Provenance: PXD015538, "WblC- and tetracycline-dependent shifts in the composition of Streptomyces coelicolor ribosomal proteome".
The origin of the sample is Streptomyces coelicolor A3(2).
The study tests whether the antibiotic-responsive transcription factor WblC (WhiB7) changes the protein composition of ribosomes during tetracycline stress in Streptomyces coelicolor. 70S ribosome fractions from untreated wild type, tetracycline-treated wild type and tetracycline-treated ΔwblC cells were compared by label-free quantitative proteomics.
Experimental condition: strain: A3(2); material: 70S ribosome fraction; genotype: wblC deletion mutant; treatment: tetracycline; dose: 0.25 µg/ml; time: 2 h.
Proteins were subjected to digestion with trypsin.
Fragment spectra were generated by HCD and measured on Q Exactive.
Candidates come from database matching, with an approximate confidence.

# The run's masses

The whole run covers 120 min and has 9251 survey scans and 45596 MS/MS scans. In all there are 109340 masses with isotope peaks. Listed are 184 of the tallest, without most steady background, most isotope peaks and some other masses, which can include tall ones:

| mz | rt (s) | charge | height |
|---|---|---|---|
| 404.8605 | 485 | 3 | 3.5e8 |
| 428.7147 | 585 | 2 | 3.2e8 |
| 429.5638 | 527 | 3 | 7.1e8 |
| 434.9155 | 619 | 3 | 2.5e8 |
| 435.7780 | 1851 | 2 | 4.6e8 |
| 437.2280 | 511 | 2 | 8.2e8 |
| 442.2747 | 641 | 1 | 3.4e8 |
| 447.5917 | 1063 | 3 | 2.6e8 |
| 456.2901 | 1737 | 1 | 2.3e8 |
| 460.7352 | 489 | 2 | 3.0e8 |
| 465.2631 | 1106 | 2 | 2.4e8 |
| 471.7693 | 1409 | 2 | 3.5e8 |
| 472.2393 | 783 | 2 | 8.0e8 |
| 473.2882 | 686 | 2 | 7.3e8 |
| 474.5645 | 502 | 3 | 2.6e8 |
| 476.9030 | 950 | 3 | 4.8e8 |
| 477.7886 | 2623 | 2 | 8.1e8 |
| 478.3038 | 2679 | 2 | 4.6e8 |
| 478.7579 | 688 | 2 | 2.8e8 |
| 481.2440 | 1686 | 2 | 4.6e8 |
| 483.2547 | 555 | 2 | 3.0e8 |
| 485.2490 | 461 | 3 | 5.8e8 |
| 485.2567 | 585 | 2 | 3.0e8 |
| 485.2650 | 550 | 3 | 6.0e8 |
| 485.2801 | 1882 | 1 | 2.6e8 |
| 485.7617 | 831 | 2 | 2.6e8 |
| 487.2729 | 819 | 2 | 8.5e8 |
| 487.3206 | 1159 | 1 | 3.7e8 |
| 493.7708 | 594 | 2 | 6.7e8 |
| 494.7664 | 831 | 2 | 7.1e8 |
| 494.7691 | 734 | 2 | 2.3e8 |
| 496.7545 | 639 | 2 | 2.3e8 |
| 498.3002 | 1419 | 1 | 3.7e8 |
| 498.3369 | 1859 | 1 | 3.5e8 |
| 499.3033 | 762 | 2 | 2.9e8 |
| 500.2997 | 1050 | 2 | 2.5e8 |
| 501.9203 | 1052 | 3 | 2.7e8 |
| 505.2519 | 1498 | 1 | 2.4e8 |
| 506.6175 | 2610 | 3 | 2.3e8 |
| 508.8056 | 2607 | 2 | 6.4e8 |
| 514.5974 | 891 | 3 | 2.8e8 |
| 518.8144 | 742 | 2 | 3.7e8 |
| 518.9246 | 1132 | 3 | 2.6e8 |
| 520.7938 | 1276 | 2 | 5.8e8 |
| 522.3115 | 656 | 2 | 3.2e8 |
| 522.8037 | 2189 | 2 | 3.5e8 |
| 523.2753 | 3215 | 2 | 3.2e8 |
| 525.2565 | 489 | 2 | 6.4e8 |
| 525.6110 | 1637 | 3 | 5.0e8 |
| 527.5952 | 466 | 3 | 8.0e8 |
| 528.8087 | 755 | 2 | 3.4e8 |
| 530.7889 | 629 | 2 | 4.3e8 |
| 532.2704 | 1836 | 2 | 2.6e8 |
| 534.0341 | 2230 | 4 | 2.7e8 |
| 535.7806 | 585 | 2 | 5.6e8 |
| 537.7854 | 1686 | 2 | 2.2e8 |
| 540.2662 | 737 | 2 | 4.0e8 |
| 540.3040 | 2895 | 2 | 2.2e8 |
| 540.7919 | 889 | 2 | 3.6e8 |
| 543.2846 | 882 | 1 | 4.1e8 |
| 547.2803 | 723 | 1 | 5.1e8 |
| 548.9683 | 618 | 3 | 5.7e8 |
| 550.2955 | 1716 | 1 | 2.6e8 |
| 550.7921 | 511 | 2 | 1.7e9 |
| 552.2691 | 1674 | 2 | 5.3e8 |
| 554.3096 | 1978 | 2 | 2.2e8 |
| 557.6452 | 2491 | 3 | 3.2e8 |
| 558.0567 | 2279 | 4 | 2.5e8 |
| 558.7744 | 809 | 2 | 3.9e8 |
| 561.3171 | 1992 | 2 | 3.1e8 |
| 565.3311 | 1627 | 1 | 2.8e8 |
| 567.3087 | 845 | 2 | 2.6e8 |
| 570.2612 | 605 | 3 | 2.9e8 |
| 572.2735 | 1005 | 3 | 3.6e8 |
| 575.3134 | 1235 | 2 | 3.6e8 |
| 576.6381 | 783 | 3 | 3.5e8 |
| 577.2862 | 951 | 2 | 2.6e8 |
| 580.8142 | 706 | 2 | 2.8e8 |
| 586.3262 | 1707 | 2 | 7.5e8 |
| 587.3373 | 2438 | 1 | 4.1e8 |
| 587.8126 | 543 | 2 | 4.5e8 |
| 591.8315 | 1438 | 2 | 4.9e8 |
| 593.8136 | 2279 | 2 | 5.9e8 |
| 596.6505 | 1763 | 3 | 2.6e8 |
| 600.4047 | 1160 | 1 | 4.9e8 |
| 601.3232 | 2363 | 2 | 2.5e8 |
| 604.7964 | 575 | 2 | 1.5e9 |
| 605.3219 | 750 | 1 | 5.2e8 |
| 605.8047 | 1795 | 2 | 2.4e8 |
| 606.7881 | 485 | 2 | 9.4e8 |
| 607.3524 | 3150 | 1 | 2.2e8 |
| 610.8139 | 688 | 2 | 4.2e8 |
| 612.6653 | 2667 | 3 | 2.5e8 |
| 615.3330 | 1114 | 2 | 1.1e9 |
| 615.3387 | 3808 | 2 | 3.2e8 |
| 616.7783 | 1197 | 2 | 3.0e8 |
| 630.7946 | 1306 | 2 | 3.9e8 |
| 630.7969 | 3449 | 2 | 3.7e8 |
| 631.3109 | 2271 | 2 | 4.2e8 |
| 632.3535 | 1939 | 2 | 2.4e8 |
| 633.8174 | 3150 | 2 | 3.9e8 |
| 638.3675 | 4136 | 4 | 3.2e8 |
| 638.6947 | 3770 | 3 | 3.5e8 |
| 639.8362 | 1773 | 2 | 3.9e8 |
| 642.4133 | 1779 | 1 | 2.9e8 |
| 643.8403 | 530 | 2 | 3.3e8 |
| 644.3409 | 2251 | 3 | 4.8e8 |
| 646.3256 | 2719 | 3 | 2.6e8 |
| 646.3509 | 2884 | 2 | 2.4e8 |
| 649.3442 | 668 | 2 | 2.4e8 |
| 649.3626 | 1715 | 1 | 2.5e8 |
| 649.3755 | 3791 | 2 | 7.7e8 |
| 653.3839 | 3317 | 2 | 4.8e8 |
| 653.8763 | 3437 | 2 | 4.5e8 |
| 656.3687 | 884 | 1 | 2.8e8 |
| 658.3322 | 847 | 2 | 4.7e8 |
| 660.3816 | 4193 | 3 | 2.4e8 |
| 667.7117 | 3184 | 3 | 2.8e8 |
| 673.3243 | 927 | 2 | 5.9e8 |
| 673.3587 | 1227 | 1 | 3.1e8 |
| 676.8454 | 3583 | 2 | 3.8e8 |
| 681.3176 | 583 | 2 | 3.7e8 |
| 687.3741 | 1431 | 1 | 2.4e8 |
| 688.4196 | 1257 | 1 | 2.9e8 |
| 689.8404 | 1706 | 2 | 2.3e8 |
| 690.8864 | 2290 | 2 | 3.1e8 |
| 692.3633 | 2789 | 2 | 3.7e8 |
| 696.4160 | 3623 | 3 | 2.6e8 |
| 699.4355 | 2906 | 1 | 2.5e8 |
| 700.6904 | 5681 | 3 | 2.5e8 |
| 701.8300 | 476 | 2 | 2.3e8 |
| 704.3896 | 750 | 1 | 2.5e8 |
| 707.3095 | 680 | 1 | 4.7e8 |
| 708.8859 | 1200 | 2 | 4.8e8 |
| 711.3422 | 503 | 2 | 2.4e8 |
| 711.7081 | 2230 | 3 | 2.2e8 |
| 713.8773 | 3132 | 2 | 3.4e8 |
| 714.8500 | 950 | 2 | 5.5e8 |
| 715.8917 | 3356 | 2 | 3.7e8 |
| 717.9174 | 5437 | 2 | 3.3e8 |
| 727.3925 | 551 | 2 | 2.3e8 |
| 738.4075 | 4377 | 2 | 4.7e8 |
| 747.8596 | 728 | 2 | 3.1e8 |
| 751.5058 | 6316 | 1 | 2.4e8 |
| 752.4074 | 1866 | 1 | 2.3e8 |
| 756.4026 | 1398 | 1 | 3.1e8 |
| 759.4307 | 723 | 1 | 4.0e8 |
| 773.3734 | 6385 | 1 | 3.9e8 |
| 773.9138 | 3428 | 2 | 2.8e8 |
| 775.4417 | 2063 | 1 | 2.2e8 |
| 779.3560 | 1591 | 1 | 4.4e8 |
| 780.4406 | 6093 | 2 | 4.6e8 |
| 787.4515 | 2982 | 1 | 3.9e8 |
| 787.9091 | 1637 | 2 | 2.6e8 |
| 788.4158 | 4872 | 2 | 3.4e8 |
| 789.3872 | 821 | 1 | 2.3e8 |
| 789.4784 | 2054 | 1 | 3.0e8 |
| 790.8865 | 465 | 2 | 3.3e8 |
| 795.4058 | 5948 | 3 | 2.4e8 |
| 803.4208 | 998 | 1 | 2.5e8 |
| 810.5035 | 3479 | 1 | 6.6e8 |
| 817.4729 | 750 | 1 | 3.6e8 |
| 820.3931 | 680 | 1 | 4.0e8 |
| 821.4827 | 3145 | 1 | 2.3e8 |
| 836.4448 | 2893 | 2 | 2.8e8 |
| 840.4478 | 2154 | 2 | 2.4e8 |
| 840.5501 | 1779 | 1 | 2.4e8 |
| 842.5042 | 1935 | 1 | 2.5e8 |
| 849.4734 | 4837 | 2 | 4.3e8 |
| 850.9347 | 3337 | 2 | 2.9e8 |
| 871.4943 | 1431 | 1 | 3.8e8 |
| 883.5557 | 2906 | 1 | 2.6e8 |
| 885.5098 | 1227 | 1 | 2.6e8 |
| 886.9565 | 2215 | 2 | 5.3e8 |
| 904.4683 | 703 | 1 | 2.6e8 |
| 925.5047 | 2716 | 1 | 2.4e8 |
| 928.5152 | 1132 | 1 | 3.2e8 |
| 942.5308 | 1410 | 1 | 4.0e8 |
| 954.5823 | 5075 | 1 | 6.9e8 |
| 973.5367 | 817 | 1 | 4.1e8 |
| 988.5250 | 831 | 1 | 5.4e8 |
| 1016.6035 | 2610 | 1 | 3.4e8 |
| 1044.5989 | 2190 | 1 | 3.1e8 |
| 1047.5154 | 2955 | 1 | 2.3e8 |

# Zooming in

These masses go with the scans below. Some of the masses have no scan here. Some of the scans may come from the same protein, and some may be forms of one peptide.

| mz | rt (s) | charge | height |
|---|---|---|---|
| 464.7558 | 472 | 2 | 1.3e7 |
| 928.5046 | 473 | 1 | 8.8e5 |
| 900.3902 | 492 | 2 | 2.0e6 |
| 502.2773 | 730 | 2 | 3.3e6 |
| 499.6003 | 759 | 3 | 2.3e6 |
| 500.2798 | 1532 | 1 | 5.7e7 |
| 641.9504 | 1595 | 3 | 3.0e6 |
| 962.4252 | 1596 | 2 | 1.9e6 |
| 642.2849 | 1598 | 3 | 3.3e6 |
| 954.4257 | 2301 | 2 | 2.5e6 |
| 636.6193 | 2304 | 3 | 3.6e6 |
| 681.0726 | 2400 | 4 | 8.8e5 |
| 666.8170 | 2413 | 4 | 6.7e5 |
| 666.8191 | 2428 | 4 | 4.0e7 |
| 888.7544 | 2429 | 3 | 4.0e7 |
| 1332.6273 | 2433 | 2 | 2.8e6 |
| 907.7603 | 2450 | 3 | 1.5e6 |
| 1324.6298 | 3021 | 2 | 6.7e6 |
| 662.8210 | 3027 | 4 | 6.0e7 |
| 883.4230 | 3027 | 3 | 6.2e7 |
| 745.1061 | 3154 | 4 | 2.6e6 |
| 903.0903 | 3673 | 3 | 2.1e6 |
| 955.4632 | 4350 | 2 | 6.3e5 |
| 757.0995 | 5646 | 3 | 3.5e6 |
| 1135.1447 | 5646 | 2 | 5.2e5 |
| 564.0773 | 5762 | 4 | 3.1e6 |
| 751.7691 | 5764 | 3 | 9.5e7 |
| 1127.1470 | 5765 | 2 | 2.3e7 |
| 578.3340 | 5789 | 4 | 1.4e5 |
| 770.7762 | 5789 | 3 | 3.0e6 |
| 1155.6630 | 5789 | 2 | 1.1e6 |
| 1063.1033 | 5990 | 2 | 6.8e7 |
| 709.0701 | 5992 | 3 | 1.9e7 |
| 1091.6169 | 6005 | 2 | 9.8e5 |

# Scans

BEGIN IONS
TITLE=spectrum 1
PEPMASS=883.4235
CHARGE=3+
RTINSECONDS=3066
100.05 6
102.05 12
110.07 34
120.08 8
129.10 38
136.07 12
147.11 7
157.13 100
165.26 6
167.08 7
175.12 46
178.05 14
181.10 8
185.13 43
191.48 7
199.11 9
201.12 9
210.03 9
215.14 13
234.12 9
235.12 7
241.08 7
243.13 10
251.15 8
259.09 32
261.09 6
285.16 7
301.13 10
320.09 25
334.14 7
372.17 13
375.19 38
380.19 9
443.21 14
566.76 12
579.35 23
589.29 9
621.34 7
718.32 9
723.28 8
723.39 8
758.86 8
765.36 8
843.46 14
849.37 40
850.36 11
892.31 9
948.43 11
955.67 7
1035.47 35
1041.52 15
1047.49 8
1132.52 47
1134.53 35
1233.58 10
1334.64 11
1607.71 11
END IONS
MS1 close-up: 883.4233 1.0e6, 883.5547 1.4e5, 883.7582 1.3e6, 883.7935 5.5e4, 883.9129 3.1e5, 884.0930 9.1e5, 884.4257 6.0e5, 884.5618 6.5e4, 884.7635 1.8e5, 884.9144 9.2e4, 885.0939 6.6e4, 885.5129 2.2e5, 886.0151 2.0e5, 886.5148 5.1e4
Best match: AIEEIGKYHPTYNPSVMEVDAER - 99%
From: Small ribosomal subunit protein bS16 (rpsP, O69879)
Ion assignments: a2 157.13, y10 1132.52, y1 175.12, b2 185.13, y7 849.37, y3 375.19, y9 1035.47, H immonium 110.07, internal EE 259.09, b9 1041.52, b4 443.21, internal IEE 372.17, internal IE-CO 215.14, Y immonium 136.07, y10++ 566.76, E immonium 102.05, y14 1607.71, y8 948.43, internal YH 301.13, internal IE 243.13, y5 589.29, internal PT 199.11, y6 718.32, b7-H2O 723.39, internal PT-H2O 181.10, b13++ 758.86, internal HP 235.12, internal EE-H2O 241.08, internal ME 261.09

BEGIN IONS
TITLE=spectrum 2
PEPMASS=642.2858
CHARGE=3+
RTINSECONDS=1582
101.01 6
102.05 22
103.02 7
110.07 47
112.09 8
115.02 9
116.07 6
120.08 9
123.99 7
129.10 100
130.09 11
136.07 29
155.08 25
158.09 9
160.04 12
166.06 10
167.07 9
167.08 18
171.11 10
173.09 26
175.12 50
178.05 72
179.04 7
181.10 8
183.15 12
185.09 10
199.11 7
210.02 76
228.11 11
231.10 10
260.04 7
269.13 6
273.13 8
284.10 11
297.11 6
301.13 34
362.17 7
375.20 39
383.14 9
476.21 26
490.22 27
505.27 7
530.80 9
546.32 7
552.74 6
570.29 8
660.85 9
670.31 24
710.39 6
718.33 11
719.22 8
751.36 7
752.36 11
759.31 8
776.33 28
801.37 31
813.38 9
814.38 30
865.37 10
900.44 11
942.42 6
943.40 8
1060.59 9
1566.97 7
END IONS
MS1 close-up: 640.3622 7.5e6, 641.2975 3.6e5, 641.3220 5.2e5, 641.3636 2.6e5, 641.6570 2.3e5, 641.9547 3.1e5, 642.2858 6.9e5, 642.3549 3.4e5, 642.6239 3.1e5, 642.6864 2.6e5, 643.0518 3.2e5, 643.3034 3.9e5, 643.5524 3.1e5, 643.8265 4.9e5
Best match: YHPTYNPSVM[+15.9949]EVDAER with an M+1 precursor - 90%
From: Small ribosomal subunit protein bS16 (rpsP, O69879)
Ion assignments: y1 175.12, H immonium 110.07, y3 375.20, b2 301.13, y7-CH4SO 801.37, Y immonium 136.07, b6 776.33, y4 490.22, internal PTYN 476.21, E immonium 102.05, y8-CH4SO 900.44, y6 718.33, y7 865.37, y1-NH3 158.09, a2 273.13, R-NH3 immonium 112.09, b6-NH3 759.31, internal PTY 362.17

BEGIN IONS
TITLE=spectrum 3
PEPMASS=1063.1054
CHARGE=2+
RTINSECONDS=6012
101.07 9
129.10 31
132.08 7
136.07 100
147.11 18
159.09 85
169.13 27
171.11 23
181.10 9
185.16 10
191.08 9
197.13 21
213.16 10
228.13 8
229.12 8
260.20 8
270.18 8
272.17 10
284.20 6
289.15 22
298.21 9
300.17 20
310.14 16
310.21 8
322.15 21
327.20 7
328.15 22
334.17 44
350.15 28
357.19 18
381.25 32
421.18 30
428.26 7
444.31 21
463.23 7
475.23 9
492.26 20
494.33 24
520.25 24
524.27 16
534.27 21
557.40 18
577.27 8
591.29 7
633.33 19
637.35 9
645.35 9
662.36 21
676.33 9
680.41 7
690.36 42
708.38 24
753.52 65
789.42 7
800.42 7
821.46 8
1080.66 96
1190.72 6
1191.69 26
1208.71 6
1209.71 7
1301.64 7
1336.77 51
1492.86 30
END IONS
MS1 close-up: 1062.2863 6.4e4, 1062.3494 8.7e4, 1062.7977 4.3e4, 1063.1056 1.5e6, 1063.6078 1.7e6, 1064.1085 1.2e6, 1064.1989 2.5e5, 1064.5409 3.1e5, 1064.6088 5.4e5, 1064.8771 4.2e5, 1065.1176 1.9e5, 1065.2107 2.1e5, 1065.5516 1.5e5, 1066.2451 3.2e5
Best match: VAYWLGVGAQPTEPVLAILK - 99%
From: Small ribosomal subunit protein bS16 (rpsP, O69879)
Ion assignments: Y immonium 136.07, y10 1080.66, W immonium 159.09, y7 753.52, y13 1336.77, b3 334.17, b6 690.36, internal PVLA 381.25, y1-H2O 129.10, internal AYW 421.18, y15 1492.86, internal YW 350.15, internal PV-CO 169.13, y11-NH3 1191.69, internal PVLAI 494.33, b4 520.25, b2 171.11, internal PTE 328.15, internal PV 197.13, y4 444.31, internal YW-CO 322.15, a6 662.36, internal AYWL 534.27, a4 492.26, internal WL 300.17, b5 633.33, y5 557.40, y1 147.11, internal WLG 357.19, internal PTEPV 524.27, internal PTE-H2O 310.14, internal VL-CO 185.16, internal WL-CO 272.17, internal VL 213.16, internal PTEPVL 637.35, Q immonium 101.07, internal LAI 298.21, internal VGA 228.13, internal LGV 270.18, y2 260.20, internal PVL 310.21, internal LGVG 327.20, internal YWL 463.23, b7 789.42, y11 13C 1209.71, y11 1208.71, internal VLA 284.20

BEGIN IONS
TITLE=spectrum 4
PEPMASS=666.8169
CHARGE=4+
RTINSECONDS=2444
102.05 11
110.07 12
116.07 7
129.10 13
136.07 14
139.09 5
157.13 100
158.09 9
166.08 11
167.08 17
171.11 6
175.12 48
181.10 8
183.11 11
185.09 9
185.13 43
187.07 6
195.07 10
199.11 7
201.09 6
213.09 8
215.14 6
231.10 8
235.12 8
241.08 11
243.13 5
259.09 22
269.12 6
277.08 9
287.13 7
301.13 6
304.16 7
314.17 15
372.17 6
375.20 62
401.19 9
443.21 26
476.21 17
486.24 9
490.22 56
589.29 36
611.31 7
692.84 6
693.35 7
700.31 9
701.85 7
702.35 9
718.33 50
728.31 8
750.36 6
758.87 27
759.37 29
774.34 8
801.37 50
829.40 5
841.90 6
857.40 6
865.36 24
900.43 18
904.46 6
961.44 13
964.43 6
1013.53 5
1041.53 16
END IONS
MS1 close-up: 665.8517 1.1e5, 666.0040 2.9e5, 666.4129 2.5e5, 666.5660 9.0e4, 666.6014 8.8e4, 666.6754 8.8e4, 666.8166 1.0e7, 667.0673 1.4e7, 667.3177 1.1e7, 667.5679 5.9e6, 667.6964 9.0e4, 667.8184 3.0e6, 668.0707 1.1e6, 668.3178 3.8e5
Relative to scan 1, this peptide measures about 15.99 Da heavier. Shared peaks include scan 1's b2, b4, b9, b13++, y1, y3, y5 and y6. Shifted by that mass: that scan's y7 to 865.36, y8 to 964.43.
Best match: AIEEIGKYHPTYNPSVM[+15.9949]EVDAER - 99%
From: Small ribosomal subunit protein bS16 (rpsP, O69879)
Ion assignments: a2 157.13, y3 375.20, y4 490.22, y6 718.33, y7-CH4SO 801.37, y1 175.12, b2 185.13, y5 589.29, b13++ 13C 759.37, b13++ 758.87, b4 443.21, y7 865.36, internal EE 259.09, y8-CH4SO 900.43, internal PTYN 476.21, internal PS-H2O 167.08, b9 1041.53, b3 314.17, Y immonium 136.07, H immonium 110.07, E immonium 102.05, internal EE-H2O 241.08, internal PS 185.09, internal M[+15.9949]E 277.08, b12++ 13C 702.35, y1-NH3 158.09, internal GKYH 486.24, internal HP 235.12, internal PT-H2O 181.10, internal EE-CO 231.10, internal PT 199.11, b11-H2O++ 611.31, y2 304.16, b12-H2O++ 13C 693.35, y2-NH3 287.13, b12++ 701.85, internal IE-CO 215.14, internal IEE 372.17, internal IG 171.11, b12-H2O++ 692.84, y8 964.43, internal YH 301.13, internal AE 201.09, internal DA 187.07, b13-NH3++ 750.36, b15-H2O++ 841.90, b8 904.46, internal IE 243.13, a9 1013.53

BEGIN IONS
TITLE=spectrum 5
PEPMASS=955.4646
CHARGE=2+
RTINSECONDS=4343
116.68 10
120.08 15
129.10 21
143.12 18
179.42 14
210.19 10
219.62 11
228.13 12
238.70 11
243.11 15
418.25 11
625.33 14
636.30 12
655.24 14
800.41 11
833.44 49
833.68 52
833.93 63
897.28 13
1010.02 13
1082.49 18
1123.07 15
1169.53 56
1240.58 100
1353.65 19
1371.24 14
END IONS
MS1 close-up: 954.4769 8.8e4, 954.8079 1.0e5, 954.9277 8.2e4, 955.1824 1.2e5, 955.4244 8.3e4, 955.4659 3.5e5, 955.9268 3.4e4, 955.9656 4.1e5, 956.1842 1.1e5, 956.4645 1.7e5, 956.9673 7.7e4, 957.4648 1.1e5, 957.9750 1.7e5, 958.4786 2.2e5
Best match: GLGSNQIASLEREFGSTGS - 90%
From: Integration host factor (sihF, Q9KXR9)
Ion assignments: y12 1240.58, y11 1169.53, y13 1353.65, y10 1082.49, a2 143.12, F immonium 120.08, b3 228.13

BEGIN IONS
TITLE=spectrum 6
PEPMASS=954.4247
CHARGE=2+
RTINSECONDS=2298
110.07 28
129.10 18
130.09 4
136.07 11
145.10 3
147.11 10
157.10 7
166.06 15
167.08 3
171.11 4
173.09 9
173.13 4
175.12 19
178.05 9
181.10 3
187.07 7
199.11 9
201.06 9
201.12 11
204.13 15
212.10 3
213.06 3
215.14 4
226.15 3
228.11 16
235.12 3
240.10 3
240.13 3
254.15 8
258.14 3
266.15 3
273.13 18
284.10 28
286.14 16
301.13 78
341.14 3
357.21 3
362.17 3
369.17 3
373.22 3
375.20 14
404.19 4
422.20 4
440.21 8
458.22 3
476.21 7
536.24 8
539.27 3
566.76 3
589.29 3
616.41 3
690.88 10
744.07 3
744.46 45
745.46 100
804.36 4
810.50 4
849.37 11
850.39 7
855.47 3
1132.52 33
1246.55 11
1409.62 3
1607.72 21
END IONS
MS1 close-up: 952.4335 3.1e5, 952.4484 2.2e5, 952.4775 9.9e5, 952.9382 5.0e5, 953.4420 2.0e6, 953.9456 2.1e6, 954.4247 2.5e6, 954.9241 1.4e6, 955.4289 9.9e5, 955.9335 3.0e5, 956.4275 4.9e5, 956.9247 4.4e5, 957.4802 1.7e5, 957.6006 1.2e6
Relative to scan 1, this peptide measures about 740.41 Da lighter. Recurring here: that scan's y1, y3, y5, y7, y10, y10++ and y14.
Best match: YHPTYNPSVMEVDAER - 99%
From: Small ribosomal subunit protein bS16 (rpsP, O69879)
Ion assignments: b2 301.13, y10 1132.52, H immonium 110.07, y14 1607.72, y1 175.12, a2 273.13, internal VDA 286.14, y3 375.20, y7 849.37, Y immonium 136.07, y11 1246.55, internal PTYN 476.21, y14++ 804.36, y5 589.29, y12 1409.62, internal PTY 362.17, y10++ 566.76

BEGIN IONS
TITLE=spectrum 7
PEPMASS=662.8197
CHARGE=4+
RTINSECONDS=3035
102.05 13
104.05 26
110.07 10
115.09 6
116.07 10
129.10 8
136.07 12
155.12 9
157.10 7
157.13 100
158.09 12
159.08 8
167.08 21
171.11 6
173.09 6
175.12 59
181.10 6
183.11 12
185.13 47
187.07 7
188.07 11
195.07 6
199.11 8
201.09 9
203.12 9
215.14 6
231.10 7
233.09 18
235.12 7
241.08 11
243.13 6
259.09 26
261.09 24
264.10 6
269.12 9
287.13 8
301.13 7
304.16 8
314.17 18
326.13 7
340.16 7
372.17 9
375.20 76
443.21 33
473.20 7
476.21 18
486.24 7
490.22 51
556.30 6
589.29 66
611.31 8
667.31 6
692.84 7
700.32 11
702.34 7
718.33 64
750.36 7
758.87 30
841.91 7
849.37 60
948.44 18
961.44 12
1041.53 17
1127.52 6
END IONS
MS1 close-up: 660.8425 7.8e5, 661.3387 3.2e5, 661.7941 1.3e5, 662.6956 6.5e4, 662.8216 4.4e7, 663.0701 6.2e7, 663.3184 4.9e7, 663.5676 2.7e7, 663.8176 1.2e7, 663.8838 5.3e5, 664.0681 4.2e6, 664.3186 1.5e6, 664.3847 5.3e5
Same neutral mass as scan 1, at another charge. Shared peaks include scan 1's b9, b13++, y1, y3, y5, y6, y7 and y8.
Best match: AIEEIGKYHPTYNPSVMEVDAER - 99%
From: Small ribosomal subunit protein bS16 (rpsP, O69879)
Ion assignments: a2 157.13, y3 375.20, y5 589.29, y6 718.33, y7 849.37, y1 175.12, y4 490.22, b2 185.13, b4 443.21, b13++ 758.87, internal EE 259.09, M immonium 104.05, internal ME 261.09, internal ME-CO 233.09, y8 948.44, b3 314.17, internal PTYN 476.21, b9 1041.53, E immonium 102.05, y1-NH3 158.09, Y immonium 136.07, y6-H2O 700.32, internal EE-H2O 241.08, H immonium 110.07, internal IEE 372.17, internal AE 201.09, y2-NH3 287.13, internal PT 199.11, internal DA-CO 159.08, b11-H2O++ 611.31, y2 304.16, internal HP 235.12, b12-H2O++ 692.84, b15-H2O++ 841.91, internal DA 187.07, internal EE-CO 231.10, y4-NH3 473.20, internal YH 301.13, internal GKYH 486.24, b13-NH3++ 750.36, internal IE 243.13, internal IE-CO 215.14, internal PT-H2O 181.10, internal AE-CO 173.09, internal IG 171.11, b5 556.30

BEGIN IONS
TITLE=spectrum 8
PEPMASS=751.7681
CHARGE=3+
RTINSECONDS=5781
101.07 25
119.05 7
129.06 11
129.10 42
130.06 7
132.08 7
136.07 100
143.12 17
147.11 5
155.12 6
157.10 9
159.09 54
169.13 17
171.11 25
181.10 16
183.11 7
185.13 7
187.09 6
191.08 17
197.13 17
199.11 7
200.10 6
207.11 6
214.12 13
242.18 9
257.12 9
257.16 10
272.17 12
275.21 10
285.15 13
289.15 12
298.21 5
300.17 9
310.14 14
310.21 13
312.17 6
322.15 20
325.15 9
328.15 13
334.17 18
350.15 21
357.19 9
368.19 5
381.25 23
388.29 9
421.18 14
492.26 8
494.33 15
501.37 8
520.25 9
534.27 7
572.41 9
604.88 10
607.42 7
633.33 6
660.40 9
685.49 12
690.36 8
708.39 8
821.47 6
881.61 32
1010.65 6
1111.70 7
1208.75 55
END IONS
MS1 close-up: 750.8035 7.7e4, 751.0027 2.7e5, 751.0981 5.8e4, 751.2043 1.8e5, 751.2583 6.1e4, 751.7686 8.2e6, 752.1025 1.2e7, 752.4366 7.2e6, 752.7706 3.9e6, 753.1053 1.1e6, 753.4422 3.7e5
Compared with scan 3, the neutral mass is about 128.09 Da heavier. Shared peaks include scan 3's b2, b3, b4, b5, b6 and y1. Moved by the same mass: that scan's y2 to 388.29 (y3 here), y4 to 572.41 (y5 here), y5 to 685.49 (y6 here), y7 to 881.61 (y8 here), y10 to 1208.75 (y11 here).
Best match: VAYWLGVGAQPTEPVLAILKK - 99%
From: Small ribosomal subunit protein bS16 (rpsP, O69879)
Ion assignments: Y immonium 136.07, y11 1208.75, W immonium 159.09, y1-H2O 129.10, y8 881.61, b2 171.11, Q immonium 101.07, internal PVLA 381.25, internal YW 350.15, internal YW-CO 322.15, b3 334.17, internal PV-CO 169.13, internal PV 197.13, a2 143.12, internal PT-H2O 181.10, internal PVLAI 494.33, internal AYW 421.18, internal PTE-H2O 310.14, internal GVG 214.12, internal PVL 310.21, internal GVGA 285.15, internal PTE 328.15, internal WL-CO 272.17, y6 685.49, internal GA 129.06, y2 275.21, y11++ 604.88, internal GAQ 257.12, internal WL 300.17, internal WLG 357.19, y5 572.41, b4 520.25, internal GV 157.10, y3 388.29, internal LK 242.18, y12-NH3++ 660.40, b6 690.36, a4 492.26, y4 501.37, internal PVLAIL 607.42, internal AYWL 534.27, internal LA 185.13, internal PT 199.11, y10 1111.70, y9 1010.65, b5 633.33, internal AQ 200.10, y1 147.11, internal LAI 298.21

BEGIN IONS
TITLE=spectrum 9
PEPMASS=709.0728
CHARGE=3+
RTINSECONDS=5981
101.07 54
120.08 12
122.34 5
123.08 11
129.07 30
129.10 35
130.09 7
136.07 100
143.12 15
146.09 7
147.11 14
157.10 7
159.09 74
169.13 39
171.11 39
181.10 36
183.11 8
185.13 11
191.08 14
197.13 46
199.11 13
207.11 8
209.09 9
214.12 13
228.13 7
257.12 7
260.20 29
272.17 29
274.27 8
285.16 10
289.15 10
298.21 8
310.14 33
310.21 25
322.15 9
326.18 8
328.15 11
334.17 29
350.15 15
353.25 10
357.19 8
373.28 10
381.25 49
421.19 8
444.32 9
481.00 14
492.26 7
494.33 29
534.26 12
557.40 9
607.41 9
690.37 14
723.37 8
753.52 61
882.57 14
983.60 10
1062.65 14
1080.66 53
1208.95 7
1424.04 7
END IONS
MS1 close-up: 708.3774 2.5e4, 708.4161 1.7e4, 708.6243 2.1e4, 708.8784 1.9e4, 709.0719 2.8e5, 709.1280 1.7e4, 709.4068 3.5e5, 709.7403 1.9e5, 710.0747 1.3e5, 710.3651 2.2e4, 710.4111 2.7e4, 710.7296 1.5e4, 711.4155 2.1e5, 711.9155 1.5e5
Same neutral mass as scan 3, in a different charge state. Recurring here: that scan's b3, b6, y1, y2, y4, y5, y7 and y10.
Best match: VAYWLGVGAQPTEPVLAILK - 99%
From: Small ribosomal subunit protein bS16 (rpsP, O69879)
Ion assignments: Y immonium 136.07, W immonium 159.09, y7 753.52, Q immonium 101.07, y10 1080.66, internal PVLA 381.25, internal PV 197.13, b2 171.11, internal PV-CO 169.13, internal PT-H2O 181.10, y1-H2O 129.10, internal PTE-H2O 310.14, internal GA 129.07, b3 334.17, internal PVLAI 494.33, y2 260.20, internal PVL 310.21, internal YW 350.15, a2 143.12, y8 882.57, b6 690.37, y10-H2O 1062.65, y1 147.11, internal GVG 214.12, internal PT 199.11, internal AYWL 534.26, internal LA 185.13, internal PTE 328.15, y9 983.60, y3 373.28, internal GVGA 285.16, y5 557.40, internal PVLAIL 607.41, internal YW-CO 322.15, y4 444.32, internal AYW 421.19, internal WLG 357.19, internal LAI 298.21, internal GV 157.10, internal GAQ 257.12, y1-NH3 130.09, internal VGA 228.13

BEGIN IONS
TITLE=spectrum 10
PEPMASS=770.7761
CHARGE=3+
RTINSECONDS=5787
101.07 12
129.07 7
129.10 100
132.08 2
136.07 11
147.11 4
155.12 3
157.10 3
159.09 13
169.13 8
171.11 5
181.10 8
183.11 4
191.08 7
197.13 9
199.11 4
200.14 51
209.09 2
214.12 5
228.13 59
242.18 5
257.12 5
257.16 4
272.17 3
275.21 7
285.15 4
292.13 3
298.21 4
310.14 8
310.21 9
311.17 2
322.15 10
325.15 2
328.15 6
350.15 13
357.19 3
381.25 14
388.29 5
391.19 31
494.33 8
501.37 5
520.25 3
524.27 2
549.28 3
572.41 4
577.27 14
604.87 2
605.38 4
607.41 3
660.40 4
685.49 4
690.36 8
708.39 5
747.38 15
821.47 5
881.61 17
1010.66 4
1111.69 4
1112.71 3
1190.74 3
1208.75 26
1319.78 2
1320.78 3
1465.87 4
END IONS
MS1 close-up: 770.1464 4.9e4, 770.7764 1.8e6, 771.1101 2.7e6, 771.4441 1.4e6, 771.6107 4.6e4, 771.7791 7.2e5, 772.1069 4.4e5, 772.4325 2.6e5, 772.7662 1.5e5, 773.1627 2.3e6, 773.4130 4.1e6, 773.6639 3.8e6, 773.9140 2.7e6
Compared with scan 8, this peptide measures about 57.02 Da heavier. Recurring here: scan 8's y4, y5, y6, y8, y9, y10, y11 and y11++. Shifted by that mass: scan 8's b2 to 228.13, b3 to 391.19, b4 to 577.27, b5 to 690.36, b6 to 747.38.
Best match: [+57.0215]-VAYWLGVGAQPTEPVLAILKK - 90%
From: Small ribosomal subunit protein bS16 (rpsP, O69879)
Ion assignments: a1 129.10, b2 228.13, a2 200.14, b3 391.19, y11 1208.75, y8 881.61, b6 747.38, internal PVLA 381.25, b4 577.27, internal YW 350.15, W immonium 159.09, Q immonium 101.07, Y immonium 136.07, internal YW-CO 322.15, internal PV 197.13, internal PVL 310.21, internal PV-CO 169.13, internal PVLAI 494.33, internal PTE-H2O 310.14, internal PT-H2O 181.10, b5 690.36, internal GA 129.07, y2 275.21, internal PTE 328.15, y4 501.37, internal LK 242.18, y3 388.29, internal GAQ 257.12, internal GVG 214.12, internal LG 171.11, internal GVGA 285.15, y5 572.41, y12-NH3++ 660.40, internal LAI 298.21, internal PT 199.11, y10 1111.69, y9 1010.66, y1 147.11, y6 685.49, b1 157.10, internal WLG 357.19, a4 549.28, internal PVLAIL 607.41, internal YWLG 520.25, y11-H2O 1190.74, y11++ 604.87, internal PTEPV 524.27, y12-NH3 1319.78

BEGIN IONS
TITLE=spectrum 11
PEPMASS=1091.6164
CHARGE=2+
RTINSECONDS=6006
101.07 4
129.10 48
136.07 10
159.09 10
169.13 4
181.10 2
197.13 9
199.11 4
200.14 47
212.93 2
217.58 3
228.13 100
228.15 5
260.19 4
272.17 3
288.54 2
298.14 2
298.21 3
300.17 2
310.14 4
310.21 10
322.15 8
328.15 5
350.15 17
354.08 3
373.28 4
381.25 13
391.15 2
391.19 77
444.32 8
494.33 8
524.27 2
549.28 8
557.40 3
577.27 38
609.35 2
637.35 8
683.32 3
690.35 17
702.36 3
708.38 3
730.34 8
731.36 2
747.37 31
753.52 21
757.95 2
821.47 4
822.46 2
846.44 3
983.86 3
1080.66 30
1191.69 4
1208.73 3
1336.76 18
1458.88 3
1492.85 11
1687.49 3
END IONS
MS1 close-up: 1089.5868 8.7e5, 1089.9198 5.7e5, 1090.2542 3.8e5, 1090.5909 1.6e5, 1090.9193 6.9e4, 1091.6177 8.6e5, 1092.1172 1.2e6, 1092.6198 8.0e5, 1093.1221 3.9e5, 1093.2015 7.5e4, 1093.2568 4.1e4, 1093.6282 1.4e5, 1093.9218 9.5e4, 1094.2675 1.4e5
Against scan 9, this peptide measures about 57.02 Da heavier. Shared peaks include that scan's y2, y3, y4, y5, y7 and y10. Shifted by that mass: that scan's b2 to 228.13, b3 to 391.19, b6 to 747.37.
Best match: [+57.0215]-VAYWLGVGAQPTEPVLAILK - 75%; another sequence or form - 25%
From: Small ribosomal subunit protein bS16 (rpsP, O69879), if the peptide is right
Ion assignments: b2 228.13, b3 391.19, a1 129.10, a2 200.14, b4 577.27, b6 747.37, y10 1080.66, y7 753.52, y13 1336.76, b5 690.35, internal YW 350.15, internal PVLA 381.25, y15 1492.85, Y immonium 136.07, internal PVL 310.21, W immonium 159.09, internal PV 197.13, a4 549.28, internal YW-CO 322.15, internal PTEPVL 637.35, internal PVLAI 494.33, y4 444.32, internal PTE 328.15, internal PT 199.11, y11-NH3 1191.69, y3 373.28, y2 260.19, internal PTE-H2O 310.14, Q immonium 101.07, internal PV-CO 169.13, internal WL-CO 272.17, y5 557.40, internal LAI 298.21, b7 846.44, y11 1208.73, internal PTEPV 524.27, internal WL 300.17, internal PT-H2O 181.10

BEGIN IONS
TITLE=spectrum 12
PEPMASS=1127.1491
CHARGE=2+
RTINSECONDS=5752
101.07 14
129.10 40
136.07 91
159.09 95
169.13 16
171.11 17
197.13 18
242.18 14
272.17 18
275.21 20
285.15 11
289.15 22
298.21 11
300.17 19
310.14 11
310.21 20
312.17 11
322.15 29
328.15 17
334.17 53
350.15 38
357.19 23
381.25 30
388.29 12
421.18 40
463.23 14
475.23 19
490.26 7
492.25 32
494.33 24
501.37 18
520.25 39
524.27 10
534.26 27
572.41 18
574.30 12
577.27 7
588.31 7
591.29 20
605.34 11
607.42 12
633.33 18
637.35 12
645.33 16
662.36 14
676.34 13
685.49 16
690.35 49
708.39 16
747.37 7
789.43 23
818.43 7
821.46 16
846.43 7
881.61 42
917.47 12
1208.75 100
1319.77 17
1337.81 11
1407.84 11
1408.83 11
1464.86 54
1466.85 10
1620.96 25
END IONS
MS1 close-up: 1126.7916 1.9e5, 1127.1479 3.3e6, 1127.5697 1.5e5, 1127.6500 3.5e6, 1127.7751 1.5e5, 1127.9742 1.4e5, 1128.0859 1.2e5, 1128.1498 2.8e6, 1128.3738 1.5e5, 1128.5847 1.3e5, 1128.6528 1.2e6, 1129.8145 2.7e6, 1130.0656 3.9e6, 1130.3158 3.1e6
The same neutral mass as scan 8, in a different charge state and at about the same time. Recurring here: scan 8's b6, y2, y3, y4, y5, y6, y8 and y11.
Best match: VAYWLGVGAQPTEPVLAILKK - 99%
From: Small ribosomal subunit protein bS16 (rpsP, O69879)
Ion assignments: y11 1208.75, W immonium 159.09, Y immonium 136.07, y14 1464.86, b3 334.17, b6 690.35, y8 881.61, internal AYW 421.18, y1-H2O 129.10, b4 520.25, internal YW 350.15, a4 492.25, internal PVLA 381.25, internal YW-CO 322.15, internal AYWL 534.26, y16 1620.96, internal PVLAI 494.33, internal WLG 357.19, b7 789.43, y2 275.21, internal PVL 310.21, internal WL 300.17, y4 501.37, internal PV 197.13, y5 572.41, internal WL-CO 272.17, b5 633.33, internal PTE 328.15, b2 171.11, y12-NH3 1319.77, internal PV-CO 169.13, y6 685.49, internal YWL 463.23, internal LK 242.18, a6 662.36, Q immonium 101.07, internal PVLAIL 607.42, y3 388.29, b9 917.47, internal PTEPVL 637.35, internal PTE-H2O 310.14, y13 1407.84, a5 605.34, internal LAI 298.21, internal GVGA 285.15, internal PTEPV 524.27

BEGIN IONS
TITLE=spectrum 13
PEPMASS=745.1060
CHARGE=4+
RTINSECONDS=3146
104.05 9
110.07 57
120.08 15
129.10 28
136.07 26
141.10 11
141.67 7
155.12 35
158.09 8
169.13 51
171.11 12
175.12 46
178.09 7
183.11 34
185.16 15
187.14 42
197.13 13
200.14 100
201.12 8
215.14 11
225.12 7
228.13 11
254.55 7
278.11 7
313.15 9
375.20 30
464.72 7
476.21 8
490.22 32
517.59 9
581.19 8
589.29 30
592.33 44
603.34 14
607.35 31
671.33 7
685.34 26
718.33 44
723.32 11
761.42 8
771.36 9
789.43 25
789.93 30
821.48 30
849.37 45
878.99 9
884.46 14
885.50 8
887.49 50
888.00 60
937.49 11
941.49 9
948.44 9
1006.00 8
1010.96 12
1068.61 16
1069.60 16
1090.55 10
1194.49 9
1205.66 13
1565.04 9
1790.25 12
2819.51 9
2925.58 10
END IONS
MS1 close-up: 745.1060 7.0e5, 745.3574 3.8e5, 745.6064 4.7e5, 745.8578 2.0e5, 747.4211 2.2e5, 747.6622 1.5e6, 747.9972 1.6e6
Best match: DGRAIEEIGKYHPTYNPSVMEVDAER with an M+1 precursor - 85%; another sequence or form - 15%
From: Small ribosomal subunit protein bS16 (rpsP, O69879)
Ion assignments: H immonium 110.07, y1 175.12, y7 849.37, y6 718.33, y4 490.22, y3 375.20, y5 589.29, Y immonium 136.07, b12++ 685.34, M immonium 104.05, y8 948.44, b6-NH3++ 313.15, b7 771.36, y1-NH3 158.09, internal PTYN 476.21

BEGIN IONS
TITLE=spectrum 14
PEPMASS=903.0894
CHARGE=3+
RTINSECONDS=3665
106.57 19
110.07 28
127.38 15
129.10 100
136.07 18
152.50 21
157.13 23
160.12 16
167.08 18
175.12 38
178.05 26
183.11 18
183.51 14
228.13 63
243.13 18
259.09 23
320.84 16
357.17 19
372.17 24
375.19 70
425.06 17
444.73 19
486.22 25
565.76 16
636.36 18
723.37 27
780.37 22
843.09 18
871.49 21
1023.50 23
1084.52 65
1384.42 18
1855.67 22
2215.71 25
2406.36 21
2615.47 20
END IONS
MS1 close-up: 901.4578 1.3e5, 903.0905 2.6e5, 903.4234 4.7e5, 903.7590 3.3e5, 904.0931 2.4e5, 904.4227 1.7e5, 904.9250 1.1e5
Best match: [+43.0058]-AIEEIGKYHPTYNPSVM[+15.9949]EVDAER - 40%; another sequence or form - 60%
From: Small ribosomal subunit protein bS16 (rpsP, O69879), if the peptide is right
Ion assignments: y3 375.19, b9 1084.52, b2 228.13, y1 175.12, H immonium 110.07, b4 486.22, internal IEE 372.17, b13++ 780.37, b3 357.17, Y immonium 136.07, y10-H2O++ 565.76

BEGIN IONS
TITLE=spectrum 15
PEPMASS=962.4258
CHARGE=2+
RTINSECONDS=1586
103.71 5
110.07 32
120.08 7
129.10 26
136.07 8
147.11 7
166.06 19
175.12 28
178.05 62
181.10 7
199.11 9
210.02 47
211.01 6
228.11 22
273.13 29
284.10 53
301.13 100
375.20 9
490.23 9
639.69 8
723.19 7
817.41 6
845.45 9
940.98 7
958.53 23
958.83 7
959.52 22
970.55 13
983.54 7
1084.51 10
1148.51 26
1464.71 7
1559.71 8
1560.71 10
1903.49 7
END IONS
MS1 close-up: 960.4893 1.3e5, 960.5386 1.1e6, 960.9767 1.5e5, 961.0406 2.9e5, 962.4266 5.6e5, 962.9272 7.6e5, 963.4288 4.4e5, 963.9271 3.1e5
Compared with scan 6, this peptide measures about 16.00 Da heavier. Shared peaks include scan 6's b2, y1 and y3. Shifted by that mass: scan 6's y10 to 1148.51.
Best match: YHPTYNPSVM[+15.9949]EVDAER - 90%
From: Small ribosomal subunit protein bS16 (rpsP, O69879)
Ion assignments: b2 301.13, H immonium 110.07, a2 273.13, y1 175.12, y10 1148.51, y10-CH4SO 1084.51, y4 490.23, y3 375.20, Y immonium 136.07

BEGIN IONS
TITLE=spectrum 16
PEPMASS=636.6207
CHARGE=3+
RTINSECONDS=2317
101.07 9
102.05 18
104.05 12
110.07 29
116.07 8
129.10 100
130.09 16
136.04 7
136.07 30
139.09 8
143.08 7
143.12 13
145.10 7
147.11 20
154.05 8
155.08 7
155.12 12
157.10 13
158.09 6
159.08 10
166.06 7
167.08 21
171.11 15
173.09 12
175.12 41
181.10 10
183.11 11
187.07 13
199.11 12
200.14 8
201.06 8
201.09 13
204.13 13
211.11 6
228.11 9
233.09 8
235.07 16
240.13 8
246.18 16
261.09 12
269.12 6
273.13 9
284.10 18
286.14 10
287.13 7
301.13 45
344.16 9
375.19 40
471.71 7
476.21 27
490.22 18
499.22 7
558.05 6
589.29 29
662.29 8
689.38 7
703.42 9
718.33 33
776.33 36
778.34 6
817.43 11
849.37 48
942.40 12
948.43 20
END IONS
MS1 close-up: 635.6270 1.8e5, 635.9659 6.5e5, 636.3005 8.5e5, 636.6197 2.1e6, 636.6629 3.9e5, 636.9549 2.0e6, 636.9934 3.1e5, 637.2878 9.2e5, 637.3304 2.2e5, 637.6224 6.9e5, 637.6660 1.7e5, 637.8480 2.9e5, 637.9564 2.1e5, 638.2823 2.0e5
The same neutral mass as scan 6, at another charge and at about the same time. Recurring here: that scan's b2, y1, y3, y5 and y7.
Best match: YHPTYNPSVMEVDAER - 99%
From: Small ribosomal subunit protein bS16 (rpsP, O69879)
Ion assignments: y7 849.37, b2 301.13, y1 175.12, y3 375.19, b6 776.33, y6 718.33, Y immonium 136.07, y5 589.29, H immonium 110.07, internal PTYN 476.21, y8 948.43, E immonium 102.05, y4 490.22, internal PT-CO 171.11, internal DA 187.07, internal AE 201.09, M immonium 104.05, internal PT 199.11, internal AE-CO 173.09, internal ME 261.09, b8-H2O 942.40, internal DA-CO 159.08, internal VDA 286.14, internal PT-H2O 181.10, a2 273.13, internal ME-CO 233.09, b5 662.29, y2-NH3 287.13, b4 499.22, b8-H2O++ 471.71, y1-NH3 158.09

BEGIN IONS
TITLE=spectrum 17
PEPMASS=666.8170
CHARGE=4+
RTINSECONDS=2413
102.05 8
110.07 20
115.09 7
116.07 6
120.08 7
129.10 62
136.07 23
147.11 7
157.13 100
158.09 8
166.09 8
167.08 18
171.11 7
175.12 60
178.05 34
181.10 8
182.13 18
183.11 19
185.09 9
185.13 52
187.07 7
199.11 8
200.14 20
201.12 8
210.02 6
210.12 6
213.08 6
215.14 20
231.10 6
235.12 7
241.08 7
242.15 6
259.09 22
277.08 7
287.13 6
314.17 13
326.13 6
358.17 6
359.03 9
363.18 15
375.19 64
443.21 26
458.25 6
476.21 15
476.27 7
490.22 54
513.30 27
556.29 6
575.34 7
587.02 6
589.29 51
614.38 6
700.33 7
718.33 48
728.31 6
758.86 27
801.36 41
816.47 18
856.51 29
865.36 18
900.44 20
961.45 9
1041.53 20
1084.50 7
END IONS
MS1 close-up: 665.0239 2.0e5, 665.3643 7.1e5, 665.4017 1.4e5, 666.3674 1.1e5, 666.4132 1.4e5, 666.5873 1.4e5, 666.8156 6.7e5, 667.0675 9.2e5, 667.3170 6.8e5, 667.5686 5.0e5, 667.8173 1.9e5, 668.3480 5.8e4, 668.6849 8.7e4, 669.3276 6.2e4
Same precursor as scan 4. The peaks in common include that scan's b9, b13++, y1, y3, y4, y5, y6 and y7.
Best match: AIEEIGKYHPTYNPSVM[+15.9949]EVDAER - 99%
From: Small ribosomal subunit protein bS16 (rpsP, O69879)
Ion assignments: a2 157.13, y3 375.19, y1 175.12, y4 490.22, b2 185.13, y5 589.29, y6 718.33, y7-CH4SO 801.36, b13++ 758.86, b4 443.21, Y immonium 136.07, internal EE 259.09, H immonium 110.07, b9 1041.53, b16++ 900.44, y7 865.36, internal PS-H2O 167.08, internal PTYN 476.21, b3 314.17, internal PS 185.09, internal PT-H2O 181.10, y1-NH3 158.09, E immonium 102.05, internal PT 199.11, internal HP 235.12, internal EE-H2O 241.08, y6-H2O 700.33, internal IG 171.11, internal DA 187.07, internal M[+15.9949]E 277.08, y3-NH3 358.17, internal EE-CO 231.10, y2-NH3 287.13, b5 556.29

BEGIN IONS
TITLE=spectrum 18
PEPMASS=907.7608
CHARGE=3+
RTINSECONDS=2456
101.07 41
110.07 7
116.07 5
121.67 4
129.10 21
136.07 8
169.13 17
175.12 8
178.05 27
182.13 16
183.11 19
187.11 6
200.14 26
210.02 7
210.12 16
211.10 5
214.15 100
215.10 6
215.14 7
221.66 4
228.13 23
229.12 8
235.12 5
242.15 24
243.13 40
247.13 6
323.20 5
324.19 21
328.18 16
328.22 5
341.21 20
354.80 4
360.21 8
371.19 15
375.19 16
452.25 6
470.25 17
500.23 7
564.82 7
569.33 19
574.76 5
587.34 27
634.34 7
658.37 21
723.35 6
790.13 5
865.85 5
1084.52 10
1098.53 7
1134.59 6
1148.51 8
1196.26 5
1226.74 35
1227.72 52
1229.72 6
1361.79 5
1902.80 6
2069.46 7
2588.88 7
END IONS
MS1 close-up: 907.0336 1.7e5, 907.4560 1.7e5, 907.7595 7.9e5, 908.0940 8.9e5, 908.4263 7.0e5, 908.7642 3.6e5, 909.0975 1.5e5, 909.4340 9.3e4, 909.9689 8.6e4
Best match: [+57.0215]-AIEEIGKYHPTYNPSVM[+15.9949]EVDAER - 35%; another sequence or form - 65%
From: Small ribosomal subunit protein bS16 (rpsP, O69879), if the peptide is right
Ion assignments: a2 214.15, a1 101.07, b2 242.15, y3 375.19, b3 371.19, y10-CH4SO 1084.52, Y immonium 136.07, y10 1148.51, y1 175.12, b4 500.23, H immonium 110.07, y10++ 574.76

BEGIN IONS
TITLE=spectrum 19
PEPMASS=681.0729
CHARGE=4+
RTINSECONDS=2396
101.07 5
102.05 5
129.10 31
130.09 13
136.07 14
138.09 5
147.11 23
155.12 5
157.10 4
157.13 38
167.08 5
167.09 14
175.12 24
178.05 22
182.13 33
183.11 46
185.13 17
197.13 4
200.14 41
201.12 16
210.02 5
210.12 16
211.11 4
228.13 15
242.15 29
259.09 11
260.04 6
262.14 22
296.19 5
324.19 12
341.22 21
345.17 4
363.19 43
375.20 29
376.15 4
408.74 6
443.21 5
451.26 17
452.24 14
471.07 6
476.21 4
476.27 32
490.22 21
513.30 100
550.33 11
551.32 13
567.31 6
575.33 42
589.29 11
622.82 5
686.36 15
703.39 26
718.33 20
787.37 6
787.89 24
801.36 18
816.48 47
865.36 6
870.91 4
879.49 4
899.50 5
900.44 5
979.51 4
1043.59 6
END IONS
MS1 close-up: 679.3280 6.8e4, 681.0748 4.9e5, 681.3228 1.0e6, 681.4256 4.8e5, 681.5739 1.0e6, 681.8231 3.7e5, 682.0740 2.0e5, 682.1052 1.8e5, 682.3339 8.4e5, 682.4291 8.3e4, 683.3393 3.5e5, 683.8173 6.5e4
Best match: AIEEIGKYH[+57.0215]PTYNPSVM[+15.9949]EVDAER - 20%; AIEEIGK[+57.0215]YHPTYNPSVM[+15.9949]EVDAER - 10%; another sequence or form - 70%
Too few site-determining ions to place the modification firmly.
From: Small ribosomal subunit protein bS16 (rpsP, O69879), if the peptide is right
Ion assignments, taking the likeliest candidate: a2 157.13, y3 375.20, y1 175.12, y4 490.22, y6 718.33, b2 185.13, Y immonium 136.07, y5 589.29, b13++ 787.37, y7 865.36, E immonium 102.05, b4 443.21, y8-CH4SO 900.44, b15-NH3++ 870.91

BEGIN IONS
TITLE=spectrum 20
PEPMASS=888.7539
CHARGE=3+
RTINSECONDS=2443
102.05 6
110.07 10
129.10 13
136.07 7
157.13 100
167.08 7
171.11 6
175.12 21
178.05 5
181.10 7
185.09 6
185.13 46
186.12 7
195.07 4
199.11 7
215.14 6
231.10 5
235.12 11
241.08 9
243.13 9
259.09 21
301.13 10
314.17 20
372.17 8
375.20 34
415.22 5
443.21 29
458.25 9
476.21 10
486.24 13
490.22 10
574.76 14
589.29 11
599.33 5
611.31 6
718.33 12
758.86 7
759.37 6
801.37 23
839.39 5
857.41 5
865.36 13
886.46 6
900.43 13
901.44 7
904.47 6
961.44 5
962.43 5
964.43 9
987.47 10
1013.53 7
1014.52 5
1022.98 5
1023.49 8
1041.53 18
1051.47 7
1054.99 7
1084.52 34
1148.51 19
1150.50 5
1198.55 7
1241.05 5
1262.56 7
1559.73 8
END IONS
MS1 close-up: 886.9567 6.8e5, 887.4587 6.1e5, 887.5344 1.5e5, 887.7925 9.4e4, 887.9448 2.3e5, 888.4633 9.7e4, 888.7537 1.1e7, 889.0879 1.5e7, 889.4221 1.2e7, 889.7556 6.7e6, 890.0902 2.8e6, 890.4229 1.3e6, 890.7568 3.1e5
Same neutral mass as scan 17, at another charge and at about the same time. Shared peaks include that scan's b9, b13++, y1, y3, y4, y5, y6 and y7.
Best match: AIEEIGKYHPTYNPSVM[+15.9949]EVDAER - 99%
From: Small ribosomal subunit protein bS16 (rpsP, O69879)
Ion assignments: a2 157.13, b2 185.13, y10-CH4SO 1084.52, y3 375.20, b4 443.21, y7-CH4SO 801.37, internal EE 259.09, y1 175.12, b3 314.17, y10 1148.51, b9 1041.53, y10++ 574.76, internal GKYH 486.24, y8-CH4SO 900.43, y7 865.36, y6 718.33, y5 589.29, internal HP 235.12, internal PTYN 476.21, H immonium 110.07, internal YH 301.13, y4 490.22, y9-CH4SO 987.47, internal IE 243.13, internal EE-H2O 241.08, y8 964.43, internal IEE 372.17, y18-CH4SO++ 13C 1023.49, y14-CH4SO 1559.73, y11-CH4SO 1198.55, internal PT-H2O 181.10, y18++ 1054.99, a9 1013.53, b13++ 758.86, Y immonium 136.07, y9 1051.47, internal PS-H2O 167.08, y11 1262.56, internal PT 199.11, E immonium 102.05, internal IG 171.11, internal PS 185.09, b8-H2O 886.46, b8 904.47, b11-H2O++ 611.31, internal IE-CO 215.14, internal EE-CO 231.10, a4 415.22, y18-CH4SO++ 1022.98

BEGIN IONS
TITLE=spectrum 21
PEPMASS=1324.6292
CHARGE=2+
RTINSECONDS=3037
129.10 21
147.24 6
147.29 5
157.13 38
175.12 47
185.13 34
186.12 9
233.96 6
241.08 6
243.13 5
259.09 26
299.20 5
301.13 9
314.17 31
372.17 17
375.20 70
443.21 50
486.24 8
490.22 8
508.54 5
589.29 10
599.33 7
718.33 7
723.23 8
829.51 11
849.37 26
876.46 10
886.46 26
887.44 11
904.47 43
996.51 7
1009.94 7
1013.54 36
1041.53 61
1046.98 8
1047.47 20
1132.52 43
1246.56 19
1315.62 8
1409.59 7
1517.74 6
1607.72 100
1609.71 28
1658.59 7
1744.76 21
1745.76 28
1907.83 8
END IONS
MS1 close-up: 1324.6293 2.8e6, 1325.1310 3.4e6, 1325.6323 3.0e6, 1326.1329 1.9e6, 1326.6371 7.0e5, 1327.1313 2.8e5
The same neutral mass as scan 1, in a different charge state and at about the same time. The peaks in common include scan 1's b9, y1, y3, y5, y6, y7, y10 and y14.
Best match: AIEEIGKYHPTYNPSVMEVDAER - 99%
From: Small ribosomal subunit protein bS16 (rpsP, O69879)
Ion assignments: y14 1607.72, y3 375.20, b9 1041.53, b4 443.21, y1 175.12, b8 904.47, y10 1132.52, a2 157.13, a9 1013.54, b2 185.13, b3 314.17, b8-H2O 886.46, y7 849.37, internal EE 259.09, y11 1246.56, internal IEE 372.17, b8-NH3 887.44, y5 589.29, internal GK 186.12, internal YH 301.13, y16 1907.83, y4 490.22, parent-H2O++ 1315.62, internal GKYH 486.24, y18++ 1046.98, y6 718.33, internal EE-H2O 241.08, internal IE 243.13, internal IGK 299.20

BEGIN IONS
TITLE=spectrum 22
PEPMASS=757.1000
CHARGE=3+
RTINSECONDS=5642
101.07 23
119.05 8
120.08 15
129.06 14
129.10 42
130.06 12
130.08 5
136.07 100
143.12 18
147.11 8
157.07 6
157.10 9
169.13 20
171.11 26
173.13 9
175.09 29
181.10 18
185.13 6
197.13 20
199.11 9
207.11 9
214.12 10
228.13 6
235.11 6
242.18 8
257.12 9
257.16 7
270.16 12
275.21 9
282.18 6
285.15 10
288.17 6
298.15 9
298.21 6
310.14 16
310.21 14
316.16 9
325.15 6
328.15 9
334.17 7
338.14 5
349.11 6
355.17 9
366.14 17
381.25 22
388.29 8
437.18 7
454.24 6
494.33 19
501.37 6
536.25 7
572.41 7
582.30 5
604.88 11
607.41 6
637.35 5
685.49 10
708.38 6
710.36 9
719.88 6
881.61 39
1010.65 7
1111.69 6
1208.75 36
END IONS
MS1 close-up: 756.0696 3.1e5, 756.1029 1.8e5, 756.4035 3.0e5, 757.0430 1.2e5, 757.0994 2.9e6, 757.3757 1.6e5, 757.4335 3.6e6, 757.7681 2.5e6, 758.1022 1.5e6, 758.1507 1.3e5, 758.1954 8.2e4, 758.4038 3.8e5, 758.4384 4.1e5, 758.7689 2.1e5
Against scan 12, this peptide measures about 15.99 Da heavier. Recurring here: that scan's b3, y2, y3, y4, y5, y6, y8 and y11. Shifted by that mass: that scan's b4 to 536.25.
Best match: VAYW[+15.9949]LGVGAQPTEPVLAILKK - 90%
From: Small ribosomal subunit protein bS16 (rpsP, O69879)
Ion assignments: Y immonium 136.07, y1-H2O 129.10, y8 881.61, y11 1208.75, b2 171.11, Q immonium 101.07, internal PVLA 381.25, internal PVLAI 494.33, a2 143.12, internal PTE-H2O 310.14, internal PVL 310.21, y11++ 604.88, y6 685.49, internal GVGA 285.15, internal GVG 214.12, y2 275.21, internal PTE 328.15, b3-H2O 316.16, internal GAQ 257.12, y3 388.29, y1 147.11, internal AYW[+15.9949] 437.18, y9 1010.65, y5 572.41, b4 536.25, b3 334.17, internal PVLAIL 607.41, internal VGA 228.13, y4 501.37, y10 1111.69, internal LAI 298.21, y1-NH3 130.08, internal PTEPVL 637.35

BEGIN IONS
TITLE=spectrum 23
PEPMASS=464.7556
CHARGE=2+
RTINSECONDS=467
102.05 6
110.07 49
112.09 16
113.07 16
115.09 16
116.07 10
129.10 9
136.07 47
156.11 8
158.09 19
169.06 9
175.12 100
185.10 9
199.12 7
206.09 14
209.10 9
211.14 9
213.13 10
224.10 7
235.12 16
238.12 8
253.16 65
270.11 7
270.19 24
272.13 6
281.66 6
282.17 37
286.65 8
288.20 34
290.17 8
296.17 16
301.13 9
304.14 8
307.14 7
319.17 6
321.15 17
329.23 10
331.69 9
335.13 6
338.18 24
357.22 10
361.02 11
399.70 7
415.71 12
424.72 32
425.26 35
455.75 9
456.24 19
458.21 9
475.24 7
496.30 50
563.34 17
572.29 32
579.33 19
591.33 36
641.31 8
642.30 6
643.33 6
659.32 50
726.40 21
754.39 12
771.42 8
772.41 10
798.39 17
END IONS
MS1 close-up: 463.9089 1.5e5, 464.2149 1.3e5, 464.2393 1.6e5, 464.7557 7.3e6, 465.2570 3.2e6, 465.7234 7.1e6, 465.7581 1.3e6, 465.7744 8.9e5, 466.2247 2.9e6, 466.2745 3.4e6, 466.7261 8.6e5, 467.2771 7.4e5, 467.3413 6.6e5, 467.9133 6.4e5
Best match: IRSPHYR - 95%
From: Small ribosomal subunit protein bS16 (rpsP, O69879)
Ion assignments: y1 175.12, b2-NH3 253.16, y5 659.32, H immonium 110.07, Y immonium 136.07, b5 591.33, y4 572.29, y2 338.18, b2 270.19, a6 726.40, parent-NH3++ 456.24, y1-NH3 158.09, y2-NH3 321.15, y6-NH3 798.39, a5 563.34, R-NH3 immonium 112.09, internal PH 235.12, b5++ 296.17, b6 754.39, b3 357.22, a3 329.23, y3-NH3 458.21, internal HY 301.13, parent-H2O++ 455.75, y5-H2O 641.31, y4++ 286.65, y6-NH3++ 399.70, y3 475.24, y5-NH3 642.30

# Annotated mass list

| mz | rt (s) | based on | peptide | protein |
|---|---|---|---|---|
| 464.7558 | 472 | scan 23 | IRSPHYR | rpsP |
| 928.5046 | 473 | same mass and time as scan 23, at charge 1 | IRSPHYR | rpsP |
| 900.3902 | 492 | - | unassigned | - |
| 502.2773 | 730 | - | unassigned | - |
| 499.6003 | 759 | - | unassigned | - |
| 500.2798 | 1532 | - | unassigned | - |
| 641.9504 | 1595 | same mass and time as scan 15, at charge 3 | YHPTYNPSVM[+15.9949]EVDAER | rpsP |
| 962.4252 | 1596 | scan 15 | YHPTYNPSVM[+15.9949]EVDAER | rpsP |
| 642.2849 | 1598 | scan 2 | YHPTYNPSVM[+15.9949]EVDAER with an M+1 precursor | rpsP |
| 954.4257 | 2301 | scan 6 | YHPTYNPSVMEVDAER | rpsP |
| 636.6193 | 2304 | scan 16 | YHPTYNPSVMEVDAER | rpsP |
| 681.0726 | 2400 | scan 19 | AIEEIGKYH[+57.0215]PTYNPSVM[+15.9949]EVDAER (only a guess) | rpsP, if the peptide is right |
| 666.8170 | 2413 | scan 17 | AIEEIGKYHPTYNPSVM[+15.9949]EVDAER | rpsP |
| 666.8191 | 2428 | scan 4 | AIEEIGKYHPTYNPSVM[+15.9949]EVDAER | rpsP |
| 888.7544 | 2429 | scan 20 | AIEEIGKYHPTYNPSVM[+15.9949]EVDAER | rpsP |
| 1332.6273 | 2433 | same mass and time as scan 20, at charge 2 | AIEEIGKYHPTYNPSVM[+15.9949]EVDAER | rpsP |
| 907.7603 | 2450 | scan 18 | [+57.0215]-AIEEIGKYHPTYNPSVM[+15.9949]EVDAER (only a guess) | rpsP, if the peptide is right |
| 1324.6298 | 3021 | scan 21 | AIEEIGKYHPTYNPSVMEVDAER | rpsP |
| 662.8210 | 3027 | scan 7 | AIEEIGKYHPTYNPSVMEVDAER | rpsP |
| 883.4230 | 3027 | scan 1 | AIEEIGKYHPTYNPSVMEVDAER | rpsP |
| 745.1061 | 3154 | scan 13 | DGRAIEEIGKYHPTYNPSVMEVDAER with an M+1 precursor | rpsP |
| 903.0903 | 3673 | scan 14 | [+43.0058]-AIEEIGKYHPTYNPSVM[+15.9949]EVDAER (only a guess) | rpsP, if the peptide is right |
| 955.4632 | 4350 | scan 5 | GLGSNQIASLEREFGSTGS | sihF |
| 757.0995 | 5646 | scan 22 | VAYW[+15.9949]LGVGAQPTEPVLAILKK | rpsP |
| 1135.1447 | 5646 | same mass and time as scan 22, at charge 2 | VAYW[+15.9949]LGVGAQPTEPVLAILKK | rpsP |
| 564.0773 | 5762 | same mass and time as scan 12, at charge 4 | VAYWLGVGAQPTEPVLAILKK | rpsP |
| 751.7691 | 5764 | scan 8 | VAYWLGVGAQPTEPVLAILKK | rpsP |
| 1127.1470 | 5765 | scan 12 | VAYWLGVGAQPTEPVLAILKK | rpsP |
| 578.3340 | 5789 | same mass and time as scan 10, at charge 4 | [+57.0215]-VAYWLGVGAQPTEPVLAILKK | rpsP |
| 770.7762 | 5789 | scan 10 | [+57.0215]-VAYWLGVGAQPTEPVLAILKK | rpsP |
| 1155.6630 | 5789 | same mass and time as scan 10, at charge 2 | [+57.0215]-VAYWLGVGAQPTEPVLAILKK | rpsP |
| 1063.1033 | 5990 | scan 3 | VAYWLGVGAQPTEPVLAILK | rpsP |
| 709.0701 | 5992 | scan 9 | VAYWLGVGAQPTEPVLAILK | rpsP |
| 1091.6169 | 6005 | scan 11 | [+57.0215]-VAYWLGVGAQPTEPVLAILK (uncertain) | rpsP, if the peptide is right |

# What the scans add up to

- Scans 1, 2, 3, 4, 6, 7, 8, 9, 10, 12, 13, 15, 16, 17, 20, 21, 22 and 23: 6 peptides of Small ribosomal subunit protein bS16 (rpsP, O69879). These scans cover residues 13-19 and 30-76 of its 139 residues. Scans 11, 14, 18 and 19 may belong here too.